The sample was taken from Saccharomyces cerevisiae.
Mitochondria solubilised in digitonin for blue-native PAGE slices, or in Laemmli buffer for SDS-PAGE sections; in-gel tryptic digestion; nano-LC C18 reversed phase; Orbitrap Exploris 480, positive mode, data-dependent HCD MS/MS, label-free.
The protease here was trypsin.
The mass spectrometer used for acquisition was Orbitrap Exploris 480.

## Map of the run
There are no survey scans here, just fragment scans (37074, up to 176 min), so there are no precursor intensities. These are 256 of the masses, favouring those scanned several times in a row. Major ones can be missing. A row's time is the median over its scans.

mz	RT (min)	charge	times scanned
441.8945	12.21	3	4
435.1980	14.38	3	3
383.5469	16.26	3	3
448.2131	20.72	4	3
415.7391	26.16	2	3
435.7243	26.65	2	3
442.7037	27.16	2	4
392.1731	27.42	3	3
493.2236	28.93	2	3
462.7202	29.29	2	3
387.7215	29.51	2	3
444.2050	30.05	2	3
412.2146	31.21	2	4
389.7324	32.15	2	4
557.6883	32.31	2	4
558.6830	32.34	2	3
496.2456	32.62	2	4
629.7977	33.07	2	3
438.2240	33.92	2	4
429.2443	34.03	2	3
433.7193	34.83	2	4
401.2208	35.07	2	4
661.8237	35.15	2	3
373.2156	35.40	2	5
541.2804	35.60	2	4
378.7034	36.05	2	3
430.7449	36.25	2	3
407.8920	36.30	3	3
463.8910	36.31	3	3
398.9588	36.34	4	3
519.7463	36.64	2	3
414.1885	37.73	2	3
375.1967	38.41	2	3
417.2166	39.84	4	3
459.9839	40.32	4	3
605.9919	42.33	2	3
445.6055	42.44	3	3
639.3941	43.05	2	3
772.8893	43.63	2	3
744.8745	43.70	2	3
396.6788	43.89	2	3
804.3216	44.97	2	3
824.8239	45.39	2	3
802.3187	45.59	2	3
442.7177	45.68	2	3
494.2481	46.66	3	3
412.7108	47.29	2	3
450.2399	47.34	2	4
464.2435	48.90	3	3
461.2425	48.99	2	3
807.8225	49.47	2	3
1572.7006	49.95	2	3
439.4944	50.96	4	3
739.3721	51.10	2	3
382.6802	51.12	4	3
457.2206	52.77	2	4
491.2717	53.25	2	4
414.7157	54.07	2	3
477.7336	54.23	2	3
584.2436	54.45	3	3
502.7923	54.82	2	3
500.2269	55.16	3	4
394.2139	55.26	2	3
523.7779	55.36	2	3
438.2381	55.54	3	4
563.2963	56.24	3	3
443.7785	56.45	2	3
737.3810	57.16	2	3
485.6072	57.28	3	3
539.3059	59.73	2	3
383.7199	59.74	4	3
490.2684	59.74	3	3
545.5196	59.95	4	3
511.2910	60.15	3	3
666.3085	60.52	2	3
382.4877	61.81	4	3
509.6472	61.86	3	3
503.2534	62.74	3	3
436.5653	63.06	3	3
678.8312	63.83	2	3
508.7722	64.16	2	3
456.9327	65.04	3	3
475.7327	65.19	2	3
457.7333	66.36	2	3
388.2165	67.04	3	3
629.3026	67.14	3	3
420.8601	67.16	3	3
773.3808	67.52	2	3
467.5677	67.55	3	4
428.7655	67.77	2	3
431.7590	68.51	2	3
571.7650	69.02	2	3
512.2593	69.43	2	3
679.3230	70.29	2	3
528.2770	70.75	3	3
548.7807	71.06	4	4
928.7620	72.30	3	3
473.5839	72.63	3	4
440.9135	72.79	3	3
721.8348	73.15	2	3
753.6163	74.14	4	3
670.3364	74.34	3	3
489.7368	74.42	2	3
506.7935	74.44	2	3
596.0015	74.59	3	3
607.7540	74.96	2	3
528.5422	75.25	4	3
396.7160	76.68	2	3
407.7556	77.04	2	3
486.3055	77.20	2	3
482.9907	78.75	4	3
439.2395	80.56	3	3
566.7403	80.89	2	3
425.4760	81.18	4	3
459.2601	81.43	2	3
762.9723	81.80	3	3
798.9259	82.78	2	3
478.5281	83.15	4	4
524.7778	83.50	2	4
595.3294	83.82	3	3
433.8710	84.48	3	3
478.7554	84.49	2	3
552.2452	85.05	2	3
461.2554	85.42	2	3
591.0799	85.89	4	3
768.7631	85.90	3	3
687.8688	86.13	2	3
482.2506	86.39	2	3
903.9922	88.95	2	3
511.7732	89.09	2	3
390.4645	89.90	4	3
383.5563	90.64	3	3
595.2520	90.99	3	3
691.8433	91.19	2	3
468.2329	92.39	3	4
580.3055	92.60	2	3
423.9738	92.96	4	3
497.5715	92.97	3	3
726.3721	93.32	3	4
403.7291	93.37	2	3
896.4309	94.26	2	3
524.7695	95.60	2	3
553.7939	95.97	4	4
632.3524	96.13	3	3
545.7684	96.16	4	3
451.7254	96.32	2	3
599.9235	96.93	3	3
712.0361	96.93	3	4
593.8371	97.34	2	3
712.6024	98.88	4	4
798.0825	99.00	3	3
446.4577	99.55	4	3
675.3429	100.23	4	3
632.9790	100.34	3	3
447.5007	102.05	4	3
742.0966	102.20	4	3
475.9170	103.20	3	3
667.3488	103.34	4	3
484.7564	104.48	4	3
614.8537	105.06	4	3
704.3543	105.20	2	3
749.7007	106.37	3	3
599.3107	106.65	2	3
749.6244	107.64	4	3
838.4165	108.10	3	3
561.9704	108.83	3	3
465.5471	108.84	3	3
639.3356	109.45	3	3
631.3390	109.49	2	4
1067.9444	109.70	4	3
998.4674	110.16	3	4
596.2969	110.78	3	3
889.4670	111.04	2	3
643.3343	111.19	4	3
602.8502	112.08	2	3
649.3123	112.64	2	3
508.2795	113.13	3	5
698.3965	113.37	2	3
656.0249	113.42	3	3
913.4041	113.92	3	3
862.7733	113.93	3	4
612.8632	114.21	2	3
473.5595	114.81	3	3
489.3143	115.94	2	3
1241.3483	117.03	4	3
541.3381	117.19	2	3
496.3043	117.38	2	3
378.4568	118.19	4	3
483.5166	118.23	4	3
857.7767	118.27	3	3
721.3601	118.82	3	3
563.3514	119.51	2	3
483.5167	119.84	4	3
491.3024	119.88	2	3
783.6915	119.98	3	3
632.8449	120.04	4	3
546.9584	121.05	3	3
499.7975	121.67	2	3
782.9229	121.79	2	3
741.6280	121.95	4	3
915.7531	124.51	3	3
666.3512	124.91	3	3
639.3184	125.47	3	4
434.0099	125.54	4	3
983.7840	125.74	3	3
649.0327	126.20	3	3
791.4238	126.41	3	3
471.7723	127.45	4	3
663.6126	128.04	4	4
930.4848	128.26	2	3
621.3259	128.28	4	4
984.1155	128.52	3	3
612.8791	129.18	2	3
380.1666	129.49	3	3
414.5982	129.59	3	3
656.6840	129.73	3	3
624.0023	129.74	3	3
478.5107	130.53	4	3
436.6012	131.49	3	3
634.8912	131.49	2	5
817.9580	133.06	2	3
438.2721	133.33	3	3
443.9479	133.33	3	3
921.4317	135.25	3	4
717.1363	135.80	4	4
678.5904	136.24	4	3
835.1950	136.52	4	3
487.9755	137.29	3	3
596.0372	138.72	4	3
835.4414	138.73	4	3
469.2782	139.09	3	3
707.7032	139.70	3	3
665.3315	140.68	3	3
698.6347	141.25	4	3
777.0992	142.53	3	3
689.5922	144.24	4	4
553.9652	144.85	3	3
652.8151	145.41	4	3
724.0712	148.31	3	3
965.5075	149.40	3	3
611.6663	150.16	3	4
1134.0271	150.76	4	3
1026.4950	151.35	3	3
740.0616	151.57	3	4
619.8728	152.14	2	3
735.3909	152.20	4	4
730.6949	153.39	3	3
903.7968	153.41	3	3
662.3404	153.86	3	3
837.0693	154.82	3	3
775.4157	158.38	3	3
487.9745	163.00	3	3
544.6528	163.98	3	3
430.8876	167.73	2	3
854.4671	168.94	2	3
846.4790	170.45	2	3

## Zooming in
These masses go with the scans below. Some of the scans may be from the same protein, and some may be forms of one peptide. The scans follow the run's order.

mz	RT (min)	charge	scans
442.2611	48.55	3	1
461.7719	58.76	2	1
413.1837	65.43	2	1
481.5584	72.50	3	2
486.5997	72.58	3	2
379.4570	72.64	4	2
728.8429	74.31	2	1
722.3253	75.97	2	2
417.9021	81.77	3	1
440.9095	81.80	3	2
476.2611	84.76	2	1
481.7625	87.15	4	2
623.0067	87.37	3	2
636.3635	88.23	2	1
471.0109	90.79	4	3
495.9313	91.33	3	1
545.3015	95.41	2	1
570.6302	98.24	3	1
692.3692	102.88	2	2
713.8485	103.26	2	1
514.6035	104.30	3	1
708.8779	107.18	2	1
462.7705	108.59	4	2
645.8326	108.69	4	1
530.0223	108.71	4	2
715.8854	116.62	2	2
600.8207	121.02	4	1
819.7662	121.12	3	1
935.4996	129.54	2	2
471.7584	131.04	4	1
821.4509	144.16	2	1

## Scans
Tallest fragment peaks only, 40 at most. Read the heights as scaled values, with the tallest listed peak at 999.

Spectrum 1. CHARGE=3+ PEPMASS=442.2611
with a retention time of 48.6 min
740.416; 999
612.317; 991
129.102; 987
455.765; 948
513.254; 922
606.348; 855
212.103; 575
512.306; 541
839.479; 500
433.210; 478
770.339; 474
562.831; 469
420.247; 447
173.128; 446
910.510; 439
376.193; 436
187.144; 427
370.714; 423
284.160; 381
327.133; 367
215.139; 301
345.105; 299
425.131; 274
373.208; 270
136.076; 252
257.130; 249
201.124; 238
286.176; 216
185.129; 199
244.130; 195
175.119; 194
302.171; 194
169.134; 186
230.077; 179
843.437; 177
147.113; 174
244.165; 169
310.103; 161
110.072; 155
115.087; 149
Identified fragments: 175.119 y(1); 376.193 y(4); 513.254 y(5); 257.130 y(5)^2; 612.317 y(6); 740.416 y(7); 370.714 y(7)^2; 839.479 y(8); 420.247 y(8)^2; 455.765 y(9)^2; 512.306 y(10)^2; 562.831 y(11)^2; 606.348 y(12)^2; 201.124 b(2); 302.171 b(3); 284.160 b(3)-H2O; 173.128 a(2); 185.129 internal LA; 187.144 internal TL-CO; 215.139 internal TL; 286.176 internal TLA; 373.208 internal STLA; 110.072 H immonium
Hits:
1) ISTLAVKVHGGSR: confident

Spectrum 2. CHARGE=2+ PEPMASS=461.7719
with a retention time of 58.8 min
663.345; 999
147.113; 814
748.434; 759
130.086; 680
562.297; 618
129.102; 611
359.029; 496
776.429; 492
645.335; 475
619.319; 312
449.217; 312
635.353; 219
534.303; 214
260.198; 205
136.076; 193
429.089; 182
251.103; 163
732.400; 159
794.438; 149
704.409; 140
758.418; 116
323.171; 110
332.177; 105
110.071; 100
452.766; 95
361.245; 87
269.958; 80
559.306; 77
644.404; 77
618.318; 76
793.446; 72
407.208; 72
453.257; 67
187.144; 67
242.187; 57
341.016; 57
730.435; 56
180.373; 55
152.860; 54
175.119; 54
Identified fragments: 147.113 y(1); 260.198 y(2); 361.245 y(3); 449.217 b(3); 562.297 b(4); 663.345 b(5); 332.177 b(5)^2; 776.429 b(6); 129.102 y(1)-H2O; 130.086 y(1)-NH3; 242.187 y(2)-H2O; 748.434 y(6)-H2O; 645.335 b(5)-H2O; 323.171 b(5)-H2O^2; 758.418 b(6)-H2O; 534.303 a(4); 635.353 a(5); 452.766 precursor-H2O^2; 453.257 precursor-NH3^2; 136.076 Y immonium
Hits:
1) REYITLK: fairly confident

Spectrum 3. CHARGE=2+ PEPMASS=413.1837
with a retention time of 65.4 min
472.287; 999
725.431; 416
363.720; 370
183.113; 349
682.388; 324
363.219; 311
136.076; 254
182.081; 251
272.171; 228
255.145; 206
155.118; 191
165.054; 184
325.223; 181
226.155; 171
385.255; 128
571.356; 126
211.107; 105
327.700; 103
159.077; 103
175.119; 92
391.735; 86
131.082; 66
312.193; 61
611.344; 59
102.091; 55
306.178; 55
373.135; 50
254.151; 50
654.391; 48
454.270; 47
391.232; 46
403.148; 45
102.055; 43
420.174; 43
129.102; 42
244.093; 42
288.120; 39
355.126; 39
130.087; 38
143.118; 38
Identified fragments: 182.081 y(1); 159.077 b(2); 288.120 b(3); 403.148 b(4); 131.082 a(2); 102.055 E immonium; 136.076 Y immonium
Hits:
1) SAEDQLY: leaning

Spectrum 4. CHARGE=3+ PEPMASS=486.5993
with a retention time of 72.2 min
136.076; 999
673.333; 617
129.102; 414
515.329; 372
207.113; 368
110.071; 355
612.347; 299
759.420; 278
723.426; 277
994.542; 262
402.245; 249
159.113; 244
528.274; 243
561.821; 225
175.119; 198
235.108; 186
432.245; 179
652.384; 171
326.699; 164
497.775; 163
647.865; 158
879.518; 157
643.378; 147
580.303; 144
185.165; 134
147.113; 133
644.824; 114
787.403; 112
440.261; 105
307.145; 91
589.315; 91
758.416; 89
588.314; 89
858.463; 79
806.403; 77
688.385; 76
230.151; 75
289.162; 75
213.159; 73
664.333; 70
Identified fragments: 175.119 y(1); 289.162 y(2); 402.245 y(3); 515.329 y(4); 652.384 y(5); 326.699 y(5)^2; 723.426 y(6); 879.518 y(8); 440.261 y(8)^2; 994.542 y(9); 497.775 y(9)^2; 561.821 y(10)^2; 612.347 y(11)^2; 647.865 y(12)^2; 432.245 y(12)^3; 235.108 b(2); 806.403 b(8); 207.113 a(2); 230.151 internal TK; 110.071 H immonium; 136.076 Y immonium
Hits:
1) YATKDGVAHLLNR: confident

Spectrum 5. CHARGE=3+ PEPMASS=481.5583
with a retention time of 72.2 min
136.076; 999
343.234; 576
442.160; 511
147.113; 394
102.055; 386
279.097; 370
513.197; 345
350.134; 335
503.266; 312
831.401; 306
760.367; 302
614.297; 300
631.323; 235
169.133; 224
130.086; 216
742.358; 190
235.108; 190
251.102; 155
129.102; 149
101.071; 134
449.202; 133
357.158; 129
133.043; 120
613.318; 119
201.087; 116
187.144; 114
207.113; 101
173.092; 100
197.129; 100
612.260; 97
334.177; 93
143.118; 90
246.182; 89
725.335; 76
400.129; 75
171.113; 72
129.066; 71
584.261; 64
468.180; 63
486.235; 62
Identified fragments: 147.113 y(1); 246.182 y(2); 343.234 y(3); 503.266 y(4); 631.323 y(5); 760.367 y(6); 831.401 y(7); 279.097 b(2); 442.160 b(3); 513.197 b(4); 612.260 b(5); 129.102 y(1)-H2O; 130.086 y(1)-NH3; 486.235 y(4)-NH3; 614.297 y(5)-NH3; 742.358 y(6)-H2O; 251.102 a(2); 143.118 internal AV-CO; 169.133 internal PV-CO; 171.113 internal AV; 173.092 internal AE-CO; 197.129 internal PV; 201.087 internal AE; 207.113 internal YA-CO; 235.108 internal YA; 334.177 internal YAV; 350.134 internal DYA; 357.158 internal C(+57.02)PV; 449.202 internal DYAV; 101.071 Q immonium; 102.055 E immonium; 133.043 C(cam) immonium; 136.076 Y immonium
Hits:
1) YDYAVAEQC(+57.02)PVK: confident

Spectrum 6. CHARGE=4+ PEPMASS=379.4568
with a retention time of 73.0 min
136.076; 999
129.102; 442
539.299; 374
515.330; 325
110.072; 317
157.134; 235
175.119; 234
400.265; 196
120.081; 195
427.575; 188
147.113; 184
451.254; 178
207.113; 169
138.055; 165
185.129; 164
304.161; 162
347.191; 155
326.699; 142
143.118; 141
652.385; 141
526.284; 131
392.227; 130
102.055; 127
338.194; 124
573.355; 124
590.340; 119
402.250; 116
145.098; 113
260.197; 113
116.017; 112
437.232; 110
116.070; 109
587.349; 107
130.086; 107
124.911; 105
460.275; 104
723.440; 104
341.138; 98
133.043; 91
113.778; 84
Against scan 4, this peptide measures about 57.02 Da heavier. The peaks in common include scan 4's y(1), y(3), y(4), y(5), y(5)^2 and y(6). Shifted by that mass, divided by the ion's charge: scan 4's y(10)^2 to 590.340, y(12)^3 to 451.254.
Identified fragments: 175.119 y(1); 402.250 y(3); 515.330 y(4); 652.385 y(5); 326.699 y(5)^2; 723.440 y(6); 590.340 y(10)^2; 427.575 y(11)^3; 451.254 y(12)^3; 207.113 a(2); 110.072 H immonium; 136.076 Y immonium
Hits:
1) YATK(+57.02)DGVAHLLNR: tentative
2) YATKD(+57.02)GVAHLLNR: doubtful
3) (+57.02)-YATKDGVAHLLNR: doubtful
The site of the modification is ambiguous.

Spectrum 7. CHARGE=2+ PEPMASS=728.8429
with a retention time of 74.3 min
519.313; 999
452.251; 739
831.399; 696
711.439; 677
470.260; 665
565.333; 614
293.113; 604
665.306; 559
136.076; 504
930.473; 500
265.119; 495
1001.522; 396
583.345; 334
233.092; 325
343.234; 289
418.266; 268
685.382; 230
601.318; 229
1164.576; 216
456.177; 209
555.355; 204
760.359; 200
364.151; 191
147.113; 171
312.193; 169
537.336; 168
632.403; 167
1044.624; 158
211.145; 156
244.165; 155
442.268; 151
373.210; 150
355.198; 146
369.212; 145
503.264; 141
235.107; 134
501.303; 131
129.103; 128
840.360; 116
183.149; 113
Identified fragments: no assignments
Hits: none found

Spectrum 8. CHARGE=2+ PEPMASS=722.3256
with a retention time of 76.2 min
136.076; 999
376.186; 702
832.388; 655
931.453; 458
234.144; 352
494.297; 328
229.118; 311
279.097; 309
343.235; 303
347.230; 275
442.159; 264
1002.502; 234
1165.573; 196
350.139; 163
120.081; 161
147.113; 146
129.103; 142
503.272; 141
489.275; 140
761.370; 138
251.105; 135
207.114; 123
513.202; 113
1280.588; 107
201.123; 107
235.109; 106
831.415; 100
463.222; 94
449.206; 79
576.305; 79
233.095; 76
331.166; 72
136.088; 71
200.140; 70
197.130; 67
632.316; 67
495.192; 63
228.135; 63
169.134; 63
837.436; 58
Against scan 5, this peptide measures about 0.98 Da heavier. Recurring here: that scan's b(2), b(3), b(4), y(1), y(3) and y(4). Moved by the same mass: that scan's y(5) to 632.316, y(7) to 832.388.
Identified fragments: 147.113 y(1); 343.235 y(3); 503.272 y(4); 632.316 y(5); 832.388 y(7); 931.453 y(8); 1002.502 y(9); 1165.573 y(10); 1280.588 y(11); 279.097 b(2); 442.159 b(3); 513.202 b(4); 129.103 y(1)-H2O; 495.192 b(4)-H2O; 251.105 a(2); 169.134 internal PV-CO; 197.130 internal PV; 207.114 internal YA-CO; 235.109 internal YA; 350.139 internal DYA; 449.206 internal DYAV; 136.076 Y immonium
Hits:
1) YDYAVAEQ(+0.98)C(+57.02)PVK: confident

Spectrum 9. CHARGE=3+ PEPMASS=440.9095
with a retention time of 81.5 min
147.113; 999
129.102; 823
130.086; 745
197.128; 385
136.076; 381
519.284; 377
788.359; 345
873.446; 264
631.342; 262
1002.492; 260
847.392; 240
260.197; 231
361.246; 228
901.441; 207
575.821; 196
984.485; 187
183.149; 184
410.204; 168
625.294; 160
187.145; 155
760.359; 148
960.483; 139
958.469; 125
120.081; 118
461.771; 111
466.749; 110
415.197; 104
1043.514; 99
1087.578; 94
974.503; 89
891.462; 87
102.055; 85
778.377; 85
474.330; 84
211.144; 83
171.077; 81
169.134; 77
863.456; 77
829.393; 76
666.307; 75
Identified fragments: 147.113 y(1); 260.197 y(2); 361.246 y(3); 474.330 y(4); 461.771 y(7)^2; 519.284 y(8)^2; 575.821 y(9)^2; 171.077 b(2); 847.392 b(7); 960.483 b(8); 129.102 y(1)-H2O; 130.086 y(1)-NH3; 829.393 b(7)-H2O; 415.197 b(7)-H2O^2; 1043.514 b(9)-H2O; 169.134 internal T(-18.01)L-CO; 197.128 internal T(-18.01)L; 102.055 E immonium; 136.076 Y immonium
Hits:
1) ST(-18.01)LDREYITLK: tentative
2) S(-18.01)TLDREYITLK: tentative
The site of the modification is ambiguous.

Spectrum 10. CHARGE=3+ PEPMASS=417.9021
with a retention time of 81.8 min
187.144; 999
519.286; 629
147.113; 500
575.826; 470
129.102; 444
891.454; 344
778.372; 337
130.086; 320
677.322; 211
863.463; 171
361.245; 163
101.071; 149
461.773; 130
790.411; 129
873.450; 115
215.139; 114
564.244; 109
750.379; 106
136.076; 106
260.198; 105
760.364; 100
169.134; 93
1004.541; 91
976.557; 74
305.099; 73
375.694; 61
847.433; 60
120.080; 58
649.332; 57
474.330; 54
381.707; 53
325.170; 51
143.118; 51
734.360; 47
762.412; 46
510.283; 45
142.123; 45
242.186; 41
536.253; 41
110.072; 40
Relative to scan 2, this peptide measures about 329.16 Da heavier. Recurring here: scan 2's y(1), y(2) and y(3). Moved by the same mass: scan 2's b(3) to 778.372 (b(6) here), b(4) to 891.454 (b(7) here).
Identified fragments: 147.113 y(1); 260.198 y(2); 361.245 y(3); 474.330 y(4); 461.773 y(7)^2; 519.286 y(8)^2; 575.826 y(9)^2; 215.139 b(2); 778.372 b(6); 891.454 b(7); 129.102 y(1)-H2O; 130.086 y(1)-NH3; 242.186 y(2)-H2O; 510.283 y(8)-H2O^2; 760.364 b(6)-H2O; 873.450 b(7)-H2O; 187.144 a(2); 750.379 a(6); 863.463 a(7); 564.244 internal DREY; 136.076 Y immonium
Hits:
1) TLDREYITLK: confident

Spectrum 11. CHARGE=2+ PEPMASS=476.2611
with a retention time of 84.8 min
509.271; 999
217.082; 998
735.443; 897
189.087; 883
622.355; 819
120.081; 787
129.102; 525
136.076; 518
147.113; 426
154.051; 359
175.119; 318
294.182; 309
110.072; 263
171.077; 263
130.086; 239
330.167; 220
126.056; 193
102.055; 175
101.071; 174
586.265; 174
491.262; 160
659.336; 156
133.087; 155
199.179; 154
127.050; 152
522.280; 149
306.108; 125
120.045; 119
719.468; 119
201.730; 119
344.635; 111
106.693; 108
Identified fragments: 147.113 y(1); 294.182 y(2); 509.271 y(5); 622.355 y(6); 735.443 y(7); 217.082 b(2); 330.167 b(3); 129.102 y(1)-H2O; 130.086 y(1)-NH3; 491.262 y(5)-H2O; 189.087 a(2); 102.055 E immonium; 120.081 F immonium
Hits:
1) SELLGGTFK: confident

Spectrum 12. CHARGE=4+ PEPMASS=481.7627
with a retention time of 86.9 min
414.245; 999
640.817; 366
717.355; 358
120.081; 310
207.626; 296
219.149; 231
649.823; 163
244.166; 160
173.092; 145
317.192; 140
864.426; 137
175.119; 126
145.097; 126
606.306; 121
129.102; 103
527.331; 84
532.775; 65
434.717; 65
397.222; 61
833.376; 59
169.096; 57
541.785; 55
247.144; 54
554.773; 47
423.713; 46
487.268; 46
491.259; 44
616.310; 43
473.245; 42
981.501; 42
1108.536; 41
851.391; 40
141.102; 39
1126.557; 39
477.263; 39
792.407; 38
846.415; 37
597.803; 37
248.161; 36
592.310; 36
Identified fragments: 175.119 y(1); 317.192 y(3); 414.245 y(4); 207.626 y(4)^2; 527.331 y(5); 173.092 b(2); 434.717 b(7)^2; 491.259 b(8)^2; 541.785 b(9)^2; 606.306 b(10)^2; 649.823 b(11)^2; 397.222 y(4)-NH3; 487.268 b(4)-H2O; 532.775 b(9)-H2O^2; 640.817 b(11)-H2O^2; 145.097 a(2); 477.263 precursor-H2O^4; 141.102 internal PA-CO; 169.096 internal PA; 120.081 F immonium
Hits:
1) TAFK(+57.02)PHELTESVLPAAR: tentative
2) TAFKPH(+57.02)ELTESVLPAAR: doubtful
The site of the modification is ambiguous.

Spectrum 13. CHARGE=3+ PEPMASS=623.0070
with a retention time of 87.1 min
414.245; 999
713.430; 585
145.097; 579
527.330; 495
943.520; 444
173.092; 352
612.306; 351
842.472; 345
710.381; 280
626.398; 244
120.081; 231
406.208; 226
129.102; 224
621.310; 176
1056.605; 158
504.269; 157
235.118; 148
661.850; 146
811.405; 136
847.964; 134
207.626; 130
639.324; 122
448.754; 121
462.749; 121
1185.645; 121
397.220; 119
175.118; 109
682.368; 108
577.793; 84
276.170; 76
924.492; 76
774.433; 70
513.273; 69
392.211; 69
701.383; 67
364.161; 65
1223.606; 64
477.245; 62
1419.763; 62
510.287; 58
Identified fragments: 175.118 y(1); 414.245 y(4); 207.626 y(4)^2; 527.330 y(5); 626.398 y(6); 713.430 y(7); 842.472 y(8); 943.520 y(9); 1056.605 y(10); 1185.645 y(11); 661.850 y(12)^2; 1419.763 y(13); 710.381 y(13)^2; 774.433 y(14)^2; 847.964 y(15)^2; 173.092 b(2); 682.368 b(6); 811.405 b(7); 406.208 b(7)^2; 924.492 b(8); 462.749 b(8)^2; 513.273 b(9)^2; 577.793 b(10)^2; 621.310 b(11)^2; 397.220 y(4)-NH3; 701.383 y(13)-H2O^2; 504.269 b(9)-H2O^2; 1223.606 b(11)-H2O; 612.306 b(11)-H2O^2; 145.097 a(2); 235.118 internal PH; 276.170 internal FK; 364.161 internal PHE; 477.245 internal PHEL; 120.081 F immonium
Hits:
1) TAFKPHELTESVLPAAR: confident

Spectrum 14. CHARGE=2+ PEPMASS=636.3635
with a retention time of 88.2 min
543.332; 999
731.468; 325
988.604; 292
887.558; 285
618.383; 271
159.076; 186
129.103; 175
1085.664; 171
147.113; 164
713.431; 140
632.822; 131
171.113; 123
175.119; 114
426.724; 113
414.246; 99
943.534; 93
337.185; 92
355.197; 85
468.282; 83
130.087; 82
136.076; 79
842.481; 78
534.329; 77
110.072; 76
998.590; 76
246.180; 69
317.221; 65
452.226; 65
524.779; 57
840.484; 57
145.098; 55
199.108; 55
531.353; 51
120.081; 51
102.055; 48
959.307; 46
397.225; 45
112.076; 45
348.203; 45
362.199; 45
Identified fragments: 147.113 y(1); 246.180 y(2); 317.221 y(3); 531.353 y(5); 618.383 y(6); 731.468 y(7); 887.558 y(8); 988.604 y(9); 1085.664 y(10); 543.332 y(10)^2; 129.103 y(1)-H2O; 130.087 y(1)-NH3; 534.329 y(10)-H2O^2; 159.076 a(2); 171.113 internal AV; 199.108 internal PT; 337.185 internal PTK(+27.99)-H2O; 355.197 internal PTK(+27.99); 468.282 internal PTK(+27.99)I
Hits:
1) DAPTK(+27.99)ISTLAVK: fairly confident

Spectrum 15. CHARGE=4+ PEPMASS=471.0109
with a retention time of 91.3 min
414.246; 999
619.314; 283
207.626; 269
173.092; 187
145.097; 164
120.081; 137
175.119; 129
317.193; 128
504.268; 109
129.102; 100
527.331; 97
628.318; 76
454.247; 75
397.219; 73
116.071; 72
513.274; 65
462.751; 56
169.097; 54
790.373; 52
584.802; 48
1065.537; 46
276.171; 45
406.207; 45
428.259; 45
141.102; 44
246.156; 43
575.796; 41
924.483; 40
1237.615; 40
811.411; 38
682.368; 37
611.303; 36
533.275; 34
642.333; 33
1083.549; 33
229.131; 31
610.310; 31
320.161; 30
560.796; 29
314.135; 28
Relative to scan 13, the neutral mass is about 14.02 Da heavier. The peaks in common include scan 13's b(7)^2, b(8), b(8)^2, b(9)^2, y(1), y(4), y(4)^2 and y(5). Shifted by that mass, divided by the ion's charge: scan 13's b(10)^2 to 584.802, b(11)^2 to 628.318.
Identified fragments: 175.119 y(1); 246.156 y(2); 317.193 y(3); 414.246 y(4); 207.626 y(4)^2; 527.331 y(5); 173.092 b(2); 320.161 b(3); 682.368 b(6); 811.411 b(7); 406.207 b(7)^2; 924.483 b(8); 462.751 b(8)^2; 513.274 b(9)^2; 584.802 b(10)^2; 628.318 b(11)^2; 229.131 y(2)-NH3; 397.219 y(4)-NH3; 504.268 b(9)-H2O^2; 575.796 b(10)-H2O^2; 1237.615 b(11)-H2O; 619.314 b(11)-H2O^2; 145.097 a(2); 141.102 internal PA-CO; 169.097 internal PA; 276.171 internal FK; 120.081 F immonium
Hits:
1) TAFKPHELTE(+14.02)SVLPAAR: fairly confident

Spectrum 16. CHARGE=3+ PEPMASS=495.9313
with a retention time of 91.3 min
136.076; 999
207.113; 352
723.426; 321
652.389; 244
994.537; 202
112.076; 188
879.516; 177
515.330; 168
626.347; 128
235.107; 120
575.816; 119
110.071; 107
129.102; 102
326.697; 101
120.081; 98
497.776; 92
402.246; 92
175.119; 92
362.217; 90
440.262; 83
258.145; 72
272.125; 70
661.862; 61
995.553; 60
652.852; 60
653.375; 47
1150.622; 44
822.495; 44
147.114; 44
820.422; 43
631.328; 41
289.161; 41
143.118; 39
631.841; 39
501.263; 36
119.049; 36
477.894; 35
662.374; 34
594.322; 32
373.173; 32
Compared with scan 4, this peptide measures about 28.00 Da heavier. Recurring here: scan 4's y(4), y(5), y(5)^2, y(6), y(8), y(8)^2, y(9) and y(9)^2. Shifted by that mass, divided by the ion's charge: scan 4's y(10)^2 to 575.816, y(11)^2 to 626.347, y(12)^2 to 661.862.
Identified fragments: 175.119 y(1); 289.161 y(2); 402.246 y(3); 515.330 y(4); 652.389 y(5); 326.697 y(5)^2; 723.426 y(6); 362.217 y(6)^2; 822.495 y(7); 879.516 y(8); 440.262 y(8)^2; 994.537 y(9); 497.776 y(9)^2; 1150.622 y(10); 575.816 y(10)^2; 626.347 y(11)^2; 661.862 y(12)^2; 235.107 b(2); 652.852 y(12)-H2O^2; 207.113 a(2); 258.145 internal TK(+27.99); 272.125 internal K(+27.99)D; 373.173 internal TK(+27.99)D; 110.071 H immonium; 136.076 Y immonium
Hits:
1) YATK(+27.99)DGVAHLLNR: fairly confident

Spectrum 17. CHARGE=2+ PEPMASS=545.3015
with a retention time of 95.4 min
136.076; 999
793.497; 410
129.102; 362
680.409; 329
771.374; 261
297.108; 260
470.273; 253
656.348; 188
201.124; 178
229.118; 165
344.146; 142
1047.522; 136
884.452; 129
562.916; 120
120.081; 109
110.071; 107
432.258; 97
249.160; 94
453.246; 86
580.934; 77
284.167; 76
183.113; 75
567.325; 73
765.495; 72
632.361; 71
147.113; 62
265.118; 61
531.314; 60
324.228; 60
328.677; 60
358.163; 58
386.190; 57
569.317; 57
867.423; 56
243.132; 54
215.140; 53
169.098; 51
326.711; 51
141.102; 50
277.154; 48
Identified fragments: 297.108 y(2); 470.273 b(5); 567.325 b(6); 284.167 b(6)^2; 680.409 b(7); 793.497 b(8); 169.098 b(2)-NH3; 453.246 b(5)-NH3; 765.495 a(8); 249.160 internal LY-CO; 277.154 internal LY; 324.228 internal PLL; 136.076 Y immonium
Hits:
1) KGLGNPLLYD: leaning

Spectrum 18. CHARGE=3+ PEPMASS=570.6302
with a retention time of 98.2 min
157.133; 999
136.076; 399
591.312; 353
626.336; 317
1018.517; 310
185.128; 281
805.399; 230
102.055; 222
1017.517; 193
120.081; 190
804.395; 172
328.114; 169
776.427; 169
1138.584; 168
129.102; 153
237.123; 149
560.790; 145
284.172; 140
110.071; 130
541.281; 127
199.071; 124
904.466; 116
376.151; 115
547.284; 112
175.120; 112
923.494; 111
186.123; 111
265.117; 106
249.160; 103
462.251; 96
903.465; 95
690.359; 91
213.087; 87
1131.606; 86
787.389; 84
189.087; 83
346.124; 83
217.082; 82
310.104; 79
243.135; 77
Identified fragments: 175.120 y(1); 591.312 y(5); 776.427 y(6); 923.494 y(7); 462.251 y(7)^2; 541.281 y(9)^2; 1138.584 y(10); 626.336 y(11)^2; 217.082 b(2); 346.124 b(3); 787.389 b(8); 560.790 y(10)-H2O^2; 199.071 b(2)-H2O; 328.114 b(3)-H2O; 102.055 a(1); 189.087 a(2); 120.081 F immonium
Hits:
1) ESELLGGTFK(+57.02)STLDR: fairly confident

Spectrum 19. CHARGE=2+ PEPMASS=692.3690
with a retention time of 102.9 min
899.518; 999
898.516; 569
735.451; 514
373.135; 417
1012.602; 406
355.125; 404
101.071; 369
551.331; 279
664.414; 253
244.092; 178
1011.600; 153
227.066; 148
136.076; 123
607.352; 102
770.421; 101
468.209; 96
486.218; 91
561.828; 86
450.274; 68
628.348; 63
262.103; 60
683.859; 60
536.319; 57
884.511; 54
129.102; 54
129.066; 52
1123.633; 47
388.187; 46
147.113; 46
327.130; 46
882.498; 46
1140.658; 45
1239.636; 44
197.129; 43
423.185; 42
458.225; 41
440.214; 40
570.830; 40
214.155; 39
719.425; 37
Identified fragments: 147.113 y(1); 551.331 y(4); 664.414 y(5); 735.451 y(6); 898.516 y(7); 1011.600 y(8); 373.135 b(3); 486.218 b(4); 129.102 y(1)-H2O; 227.066 b(2)-H2O; 355.125 b(3)-H2O; 468.209 b(4)-H2O; 458.225 a(4); 683.859 precursor-NH3^2; 244.092 internal DQ; 101.071 Q immonium; 136.076 Y immonium
Hits:
1) EDQLYAITFRK: confident

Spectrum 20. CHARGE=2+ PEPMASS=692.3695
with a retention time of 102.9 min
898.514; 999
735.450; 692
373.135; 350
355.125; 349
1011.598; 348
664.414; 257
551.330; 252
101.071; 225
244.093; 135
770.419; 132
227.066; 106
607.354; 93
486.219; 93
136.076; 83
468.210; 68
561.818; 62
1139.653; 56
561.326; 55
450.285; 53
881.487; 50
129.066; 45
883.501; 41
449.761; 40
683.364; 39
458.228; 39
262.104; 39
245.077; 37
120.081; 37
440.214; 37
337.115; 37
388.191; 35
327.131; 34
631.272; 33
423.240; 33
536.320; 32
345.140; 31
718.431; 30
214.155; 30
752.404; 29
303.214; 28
Same precursor as scan 19 and at about the same time. Recurring here: scan 19's b(3), b(4), y(4), y(5), y(6), y(7) and y(8).
Identified fragments: 303.214 y(2); 450.285 y(3); 551.330 y(4); 664.414 y(5); 735.450 y(6); 898.514 y(7); 449.761 y(7)^2; 1011.598 y(8); 1139.653 y(9); 245.077 b(2); 373.135 b(3); 486.219 b(4); 718.431 y(6)-NH3; 881.487 y(7)-NH3; 561.326 y(9)-H2O^2; 561.818 y(9)-NH3^2; 227.066 b(2)-H2O; 355.125 b(3)-H2O; 468.210 b(4)-H2O; 631.272 b(5)-H2O; 345.140 a(3); 458.228 a(4); 683.364 precursor-H2O^2; 244.093 internal DQ; 101.071 Q immonium; 120.081 F immonium; 136.076 Y immonium
Hits:
1) EDQLYAITFRK: confident

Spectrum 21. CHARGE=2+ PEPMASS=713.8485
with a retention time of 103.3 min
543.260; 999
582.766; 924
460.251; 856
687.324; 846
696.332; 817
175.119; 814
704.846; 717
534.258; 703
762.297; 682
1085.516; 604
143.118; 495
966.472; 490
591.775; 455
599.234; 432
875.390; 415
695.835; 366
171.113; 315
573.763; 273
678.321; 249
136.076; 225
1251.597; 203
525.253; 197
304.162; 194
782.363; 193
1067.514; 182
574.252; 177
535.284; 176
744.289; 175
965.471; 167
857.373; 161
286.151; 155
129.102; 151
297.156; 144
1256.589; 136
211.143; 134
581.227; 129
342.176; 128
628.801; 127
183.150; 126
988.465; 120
Identified fragments: 175.119 y(1); 304.162 y(2); 460.251 y(4); 599.234 y(5); 762.297 y(6); 875.390 y(7); 988.465 y(8); 1085.516 y(9); 543.260 y(9)^2; 1256.589 y(11); 628.801 y(11)^2; 171.113 b(2); 342.176 b(4); 286.151 y(2)-H2O; 581.227 y(5)-H2O; 744.289 y(6)-H2O; 857.373 y(7)-H2O; 1067.514 y(9)-H2O; 534.258 y(9)-H2O^2; 591.775 y(10)-NH3^2; 535.284 b(6)-NH3; 143.118 a(2); 704.846 precursor-H2O^2; 183.150 internal PL-CO; 211.143 internal PL; 136.076 Y immonium
Hits:
1) GLGNPLLYDGVER with an aluminium ion in place of three protons (+23.958 Da); the site is not settled: fairly confident

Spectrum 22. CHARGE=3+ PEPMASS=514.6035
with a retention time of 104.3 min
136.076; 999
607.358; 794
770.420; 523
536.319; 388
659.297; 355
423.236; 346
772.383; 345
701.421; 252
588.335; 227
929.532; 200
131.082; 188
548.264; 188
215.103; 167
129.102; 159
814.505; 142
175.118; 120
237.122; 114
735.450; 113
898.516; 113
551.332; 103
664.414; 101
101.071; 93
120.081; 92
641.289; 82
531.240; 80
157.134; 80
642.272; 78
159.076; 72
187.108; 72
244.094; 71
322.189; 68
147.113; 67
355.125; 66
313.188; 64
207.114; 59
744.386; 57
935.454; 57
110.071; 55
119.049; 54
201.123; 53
Identified fragments: 175.118 y(1); 322.189 y(2); 423.236 y(3); 536.319 y(4); 607.358 y(5); 770.420 y(6); 531.240 b(5); 659.297 b(6); 772.383 b(7); 935.454 b(8); 641.289 b(6)-H2O; 642.272 b(6)-NH3; 744.386 a(7); 131.082 internal SA-CO; 159.076 internal SA; 244.094 internal DQ; 101.071 Q immonium; 120.081 F immonium; 136.076 Y immonium
Hits:
1) KSAEDQLYAITFR: confident

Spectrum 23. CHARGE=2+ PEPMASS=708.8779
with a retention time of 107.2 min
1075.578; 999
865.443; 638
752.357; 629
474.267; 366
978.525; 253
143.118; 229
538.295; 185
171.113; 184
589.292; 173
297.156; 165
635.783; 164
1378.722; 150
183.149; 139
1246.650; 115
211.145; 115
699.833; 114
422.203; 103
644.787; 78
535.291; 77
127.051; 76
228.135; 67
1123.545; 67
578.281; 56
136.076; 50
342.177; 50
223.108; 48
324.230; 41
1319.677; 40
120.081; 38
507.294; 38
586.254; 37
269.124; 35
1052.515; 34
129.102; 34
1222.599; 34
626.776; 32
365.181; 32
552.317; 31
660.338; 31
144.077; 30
Against scan 21, this peptide measures about 9.94 Da lighter. The peaks in common include that scan's b(2) and b(4). Moved by the same mass: scan 21's y(5) to 589.292, y(6) to 752.357, y(7) to 865.443, y(8) to 978.525, y(9) to 1075.578.
Identified fragments: 474.267 y(4); 589.292 y(5); 752.357 y(6); 865.443 y(7); 978.525 y(8); 1075.578 y(9); 538.295 y(9)^2; 1246.650 y(11); 171.113 b(2); 228.135 b(3); 342.177 b(4); 552.317 b(6); 422.203 b(5)-NH3; 535.291 b(6)-NH3; 143.118 a(2); 183.149 internal PL-CO; 211.145 internal PL; 269.124 internal GNP; 324.230 internal PLL; 136.076 Y immonium
Hits:
1) GLGNPLLYDGVE(+14.02)R: fairly confident

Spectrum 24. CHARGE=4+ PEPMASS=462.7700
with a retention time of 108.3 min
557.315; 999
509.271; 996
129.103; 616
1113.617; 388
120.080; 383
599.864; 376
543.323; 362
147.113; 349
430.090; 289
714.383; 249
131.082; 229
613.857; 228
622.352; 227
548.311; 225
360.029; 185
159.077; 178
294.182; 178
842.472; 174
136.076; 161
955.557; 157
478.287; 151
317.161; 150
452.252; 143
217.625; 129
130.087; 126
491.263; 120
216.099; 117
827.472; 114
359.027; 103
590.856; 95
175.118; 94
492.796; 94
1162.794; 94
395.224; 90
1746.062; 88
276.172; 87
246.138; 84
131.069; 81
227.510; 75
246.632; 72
Compared with scan 11, the neutral mass is about 896.54 Da heavier. The peaks in common include scan 11's y(1), y(2), y(5) and y(6). Moved by the same mass: scan 11's b(2) to 1113.617 (b(10) here).
Identified fragments: 147.113 y(1); 294.182 y(2); 395.224 y(3); 452.252 y(4); 509.271 y(5); 622.352 y(6); 159.077 b(2); 492.796 b(9)^2; 1113.617 b(10); 557.315 b(10)^2; 613.857 b(11)^2; 129.103 y(1)-H2O; 130.087 y(1)-NH3; 276.172 y(2)-H2O; 217.625 y(4)-H2O^2; 491.263 y(5)-H2O; 246.138 y(5)-H2O^2; 548.311 b(10)-H2O^2; 842.472 b(16)-H2O^2; 131.082 a(2); 216.099 internal GGT; 120.080 F immonium
Hits:
1) SALKLVRESELLGGTFK: confident

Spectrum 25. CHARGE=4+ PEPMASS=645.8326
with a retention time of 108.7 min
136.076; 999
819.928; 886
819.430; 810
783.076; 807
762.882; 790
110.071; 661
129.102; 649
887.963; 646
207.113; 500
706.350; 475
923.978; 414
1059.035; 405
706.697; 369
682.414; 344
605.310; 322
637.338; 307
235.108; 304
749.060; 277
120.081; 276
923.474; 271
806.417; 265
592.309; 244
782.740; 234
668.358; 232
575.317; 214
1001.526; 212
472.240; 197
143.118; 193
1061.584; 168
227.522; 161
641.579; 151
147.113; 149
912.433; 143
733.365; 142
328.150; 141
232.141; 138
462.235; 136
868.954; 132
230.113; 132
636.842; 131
Compared with scan 4, the neutral mass is about 1122.53 Da heavier. Shared peaks include scan 4's b(2) and b(8). Shifted by that mass, divided by the ion's charge: that scan's y(5)^2 to 887.963 (y(14)^2 here), y(8)^2 to 1001.526 (y(17)^2 here), y(9)^2 to 1059.035 (y(18)^2 here).
Identified fragments: 605.310 y(5); 733.365 y(6); 706.350 y(11)^2; 762.882 y(12)^2; 819.430 y(13)^2; 887.963 y(14)^2; 592.309 y(14)^3; 923.474 y(15)^2; 1001.526 y(17)^2; 1059.035 y(18)^2; 749.060 y(19)^3; 782.740 y(20)^3; 235.108 b(2); 806.417 b(8); 472.240 b(9)^2; 207.113 a(2); 641.579 precursor-NH3^4; 110.071 H immonium; 120.081 F immonium; 136.076 Y immonium; 819.928 y(13)^2 iso1; 923.978 y(15)^2 iso1
Hits:
1) YATKDGVAHLLNRFNFQNTNTR: confident

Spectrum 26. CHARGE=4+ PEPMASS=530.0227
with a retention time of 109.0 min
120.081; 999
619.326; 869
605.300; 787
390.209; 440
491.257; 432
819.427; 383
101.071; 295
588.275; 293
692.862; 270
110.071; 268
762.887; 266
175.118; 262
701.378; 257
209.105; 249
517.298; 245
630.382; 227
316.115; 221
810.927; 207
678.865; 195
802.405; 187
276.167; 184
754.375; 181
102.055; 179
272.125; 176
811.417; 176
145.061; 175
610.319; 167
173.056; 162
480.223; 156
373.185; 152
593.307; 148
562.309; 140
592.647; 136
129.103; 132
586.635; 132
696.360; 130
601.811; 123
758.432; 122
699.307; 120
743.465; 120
Relative to scan 25, this peptide measures about 463.24 Da lighter. Shared peaks include that scan's y(5), y(12)^2 and y(13)^2.
Identified fragments: 175.118 y(1); 276.167 y(2); 390.209 y(3); 491.257 y(4); 605.300 y(5); 762.887 y(12)^2; 819.427 y(13)^2; 173.056 b(2); 272.125 b(3); 480.223 b(5); 593.307 b(6); 562.309 b(10)^2; 619.326 b(11)^2; 692.862 b(12)^2; 373.185 y(3)-NH3; 588.275 y(5)-NH3; 754.375 y(12)-NH3^2; 810.927 y(13)-NH3^2; 610.319 b(11)-H2O^2; 145.061 a(2); 209.105 internal AH; 101.071 Q immonium; 110.071 H immonium; 120.081 F immonium
Hits:
1) DGVAHLLNRFNFQNTNTR: confident

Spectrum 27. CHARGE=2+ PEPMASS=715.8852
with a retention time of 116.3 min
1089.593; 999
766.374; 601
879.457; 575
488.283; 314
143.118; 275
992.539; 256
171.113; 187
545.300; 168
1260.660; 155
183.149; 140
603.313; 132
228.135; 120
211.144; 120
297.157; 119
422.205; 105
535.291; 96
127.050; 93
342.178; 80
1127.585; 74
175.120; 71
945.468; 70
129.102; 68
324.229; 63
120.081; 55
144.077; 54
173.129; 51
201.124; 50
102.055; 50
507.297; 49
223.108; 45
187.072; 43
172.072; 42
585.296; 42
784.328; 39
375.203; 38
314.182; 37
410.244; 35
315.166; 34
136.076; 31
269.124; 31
Relative to scan 23, the neutral mass is about 14.01 Da heavier. The peaks in common include that scan's b(2), b(3) and b(4). Moved by the same mass: scan 23's y(4) to 488.283, y(5) to 603.313, y(6) to 766.374, y(7) to 879.457, y(8) to 992.539.
Identified fragments: 488.283 y(4); 603.313 y(5); 766.374 y(6); 879.457 y(7); 992.539 y(8); 1089.593 y(9); 545.300 y(9)^2; 1260.660 y(11); 171.113 b(2); 228.135 b(3); 342.178 b(4); 314.182 y(2)-H2O; 315.166 y(2)-NH3; 585.296 y(5)-H2O; 422.205 b(5)-NH3; 535.291 b(6)-NH3; 143.118 a(2); 144.077 internal GN-CO; 172.072 internal GN; 183.149 internal PL-CO; 211.144 internal PL; 269.124 internal GNP; 324.229 internal PLL; 136.076 Y immonium
Hits:
1) GLGNPLLYDGVE(+14.02)R(+14.02): leaning
2) GLGNPLLYD(+14.02)GVE(+14.02)R: doubtful
The site of the modification is ambiguous.

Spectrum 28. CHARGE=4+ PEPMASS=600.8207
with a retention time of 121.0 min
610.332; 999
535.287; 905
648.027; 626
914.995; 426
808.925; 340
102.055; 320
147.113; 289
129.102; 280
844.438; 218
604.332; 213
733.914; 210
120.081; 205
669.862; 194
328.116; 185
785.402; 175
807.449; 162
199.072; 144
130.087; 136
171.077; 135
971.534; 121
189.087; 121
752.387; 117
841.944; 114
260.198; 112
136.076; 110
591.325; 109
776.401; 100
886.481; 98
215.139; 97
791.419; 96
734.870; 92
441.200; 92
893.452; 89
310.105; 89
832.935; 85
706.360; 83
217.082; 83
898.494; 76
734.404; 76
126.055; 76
Compared with scan 18, the neutral mass is about 690.38 Da heavier. Recurring here: scan 18's b(2). Moved by the same mass, divided by the ion's charge: scan 18's y(7)^2 to 807.449 (y(13)^2 here), y(9)^2 to 886.481 (y(15)^2 here), y(11)^2 to 971.534 (y(17)^2 here).
Identified fragments: 147.113 y(1); 260.198 y(2); 669.862 y(11)^2; 733.914 y(12)^2; 807.449 y(13)^2; 886.481 y(15)^2; 591.325 y(15)^3; 914.995 y(16)^2; 610.332 y(16)^3; 971.534 y(17)^2; 648.027 y(17)^3; 217.082 b(2); 129.102 y(1)-H2O; 130.087 y(1)-NH3; 199.072 b(2)-H2O; 328.116 b(3)-H2O; 441.200 b(4)-H2O; 808.925 b(15)-H2O^2; 102.055 a(1); 189.087 a(2); 215.139 internal TL; 120.081 F immonium; 136.076 Y immonium
Hits:
1) ESELLGGTFKSTLDREYITLK: fairly confident

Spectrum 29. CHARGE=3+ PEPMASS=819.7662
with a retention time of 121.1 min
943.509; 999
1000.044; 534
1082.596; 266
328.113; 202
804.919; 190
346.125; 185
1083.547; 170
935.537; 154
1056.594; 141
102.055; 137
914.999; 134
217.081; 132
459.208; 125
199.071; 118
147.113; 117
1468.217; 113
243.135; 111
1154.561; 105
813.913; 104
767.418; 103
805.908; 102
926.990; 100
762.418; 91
Identified fragments: 147.113 y(1); 762.418 y(12)^2; 914.999 y(15)^2; 943.509 y(16)^2; 1000.044 y(17)^2; 1056.594 y(18)^2; 217.081 b(2); 346.125 b(3); 459.208 b(4); 199.071 b(2)-H2O; 328.113 b(3)-H2O; 102.055 a(1); 243.135 internal EL
Hits:
1) ESELLGGTFK(+57.02)STLDREYITLK: doubtful

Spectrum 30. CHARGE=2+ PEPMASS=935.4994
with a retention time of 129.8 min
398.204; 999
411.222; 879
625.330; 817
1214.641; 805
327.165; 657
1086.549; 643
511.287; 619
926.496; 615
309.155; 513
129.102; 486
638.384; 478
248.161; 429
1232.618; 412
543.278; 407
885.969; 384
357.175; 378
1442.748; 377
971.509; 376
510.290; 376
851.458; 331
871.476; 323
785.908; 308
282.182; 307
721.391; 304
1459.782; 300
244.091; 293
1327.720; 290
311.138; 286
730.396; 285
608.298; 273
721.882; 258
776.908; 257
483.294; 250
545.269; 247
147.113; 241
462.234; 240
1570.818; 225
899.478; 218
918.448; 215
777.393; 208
Identified fragments: 147.113 y(1); 248.161 y(2); 411.222 y(3); 510.290 y(4); 638.384 y(5); 971.509 y(8); 1086.549 y(9); 1214.641 y(10); 1327.720 y(11); 1442.748 y(12); 721.882 y(12)^2; 1570.818 y(13); 785.908 y(13)^2; 885.969 y(15)^2; 543.278 b(5); 899.478 b(8); 1232.618 b(11); 1459.782 b(13); 730.396 b(13)^2; 129.102 y(1)-H2O; 776.908 y(13)-H2O^2; 777.393 y(13)-NH3^2; 282.182 b(3)-H2O; 608.298 b(11)-NH3^2; 721.391 b(13)-H2O^2; 926.496 precursor-H2O^2; 244.091 internal QD; 357.175 internal LQD; 462.234 internal KDFA
Hits:
1) VSLQDIKDFADKVYTK: confident

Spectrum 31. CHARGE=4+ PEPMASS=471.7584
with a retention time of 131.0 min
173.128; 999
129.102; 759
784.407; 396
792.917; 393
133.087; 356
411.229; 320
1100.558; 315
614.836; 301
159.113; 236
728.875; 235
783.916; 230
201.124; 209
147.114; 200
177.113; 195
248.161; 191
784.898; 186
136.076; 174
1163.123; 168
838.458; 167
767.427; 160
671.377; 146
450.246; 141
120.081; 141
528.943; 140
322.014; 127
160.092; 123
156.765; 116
Identified fragments: no assignments
Hits: not identified

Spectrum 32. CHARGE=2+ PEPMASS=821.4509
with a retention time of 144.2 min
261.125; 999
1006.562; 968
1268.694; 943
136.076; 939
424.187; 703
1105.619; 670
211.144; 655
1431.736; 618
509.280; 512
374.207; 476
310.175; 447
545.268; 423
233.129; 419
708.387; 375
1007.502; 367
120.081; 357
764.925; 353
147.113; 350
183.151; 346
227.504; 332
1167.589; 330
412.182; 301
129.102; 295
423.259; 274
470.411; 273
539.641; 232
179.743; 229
Identified fragments: 147.113 y(1); 310.175 y(2); 423.259 y(3); 708.387 y(6); 1006.562 y(9); 1105.619 y(10); 1268.694 y(11); 1431.736 y(12); 211.144 b(2); 374.207 b(3); 129.102 y(1)-H2O; 183.151 a(2); 233.129 internal PY-CO; 261.125 internal PY; 424.187 internal PYY; 136.076 Y immonium
Hits:
1) LPYYVNALADVLYK: confident

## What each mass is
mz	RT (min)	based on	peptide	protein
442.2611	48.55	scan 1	ISTLAVKVHGGSR	QCR2
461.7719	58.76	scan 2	REYITLK	QCR2
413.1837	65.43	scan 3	SAEDQLY (uncertain)	QCR2, if the peptide is right
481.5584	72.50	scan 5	YDYAVAEQC(+57.02)PVK	QCR2
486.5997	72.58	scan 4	YATKDGVAHLLNR	QCR2
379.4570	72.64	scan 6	YATK(+57.02)DGVAHLLNR (uncertain)	QCR2, if the peptide is right
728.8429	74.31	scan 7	unlabelled	-
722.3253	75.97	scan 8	YDYAVAEQ(+0.98)C(+57.02)PVK	QCR2
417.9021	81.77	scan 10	TLDREYITLK	QCR2
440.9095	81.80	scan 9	ST(-18.01)LDREYITLK (site uncertain)	QCR2
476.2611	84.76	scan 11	SELLGGTFK	QCR2
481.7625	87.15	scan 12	TAFK(+57.02)PHELTESVLPAAR (only a guess)	QCR2, if the peptide is right
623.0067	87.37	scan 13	TAFKPHELTESVLPAAR	QCR2
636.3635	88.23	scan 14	DAPTK(+27.99)ISTLAVK	QCR2
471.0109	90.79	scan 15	TAFKPHELTE(+14.02)SVLPAAR	QCR2
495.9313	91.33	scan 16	YATK(+27.99)DGVAHLLNR	QCR2
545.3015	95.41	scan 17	KGLGNPLLYD (uncertain)	QCR2, if the peptide is right
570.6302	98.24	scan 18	ESELLGGTFK(+57.02)STLDR	QCR2
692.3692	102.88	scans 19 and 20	EDQLYAITFRK	QCR2
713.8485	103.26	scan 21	GLGNPLLYDGVER + an aluminium ion in place of three protons (+23.958 Da) (site open)	QCR2
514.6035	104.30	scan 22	KSAEDQLYAITFR	QCR2
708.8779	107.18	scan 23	GLGNPLLYDGVE(+14.02)R	QCR2
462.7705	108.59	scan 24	SALKLVRESELLGGTFK	QCR2
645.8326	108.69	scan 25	YATKDGVAHLLNRFNFQNTNTR	QCR2
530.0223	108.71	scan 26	DGVAHLLNRFNFQNTNTR	QCR2
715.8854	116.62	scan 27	GLGNPLLYDGVE(+14.02)R(+14.02) (site uncertain)	QCR2
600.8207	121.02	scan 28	ESELLGGTFKSTLDREYITLK	QCR2
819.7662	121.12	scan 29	ESELLGGTFK(+57.02)STLDREYITLK (only a guess)	QCR2, if the peptide is right
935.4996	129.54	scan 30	VSLQDIKDFADKVYTK	QCR2
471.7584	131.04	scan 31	unlabelled	-
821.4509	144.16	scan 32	LPYYVNALADVLYK	QCR2

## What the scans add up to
- Scans 1, 2, 4, 5, 8, 9, 10, 11, 13, 14, 15, 16, 18, 19, 20, 21, 22, 23, 24, 25, 26, 27, 28, 30 and 32: 19 peptides of Cytochrome b-c1 complex subunit 2, mitochondrial (QCR2, P07257). These scans cover residues 23-90 and 98-182 of its 368 residues. Scans 3, 6, 12, 17 and 29 may belong here too.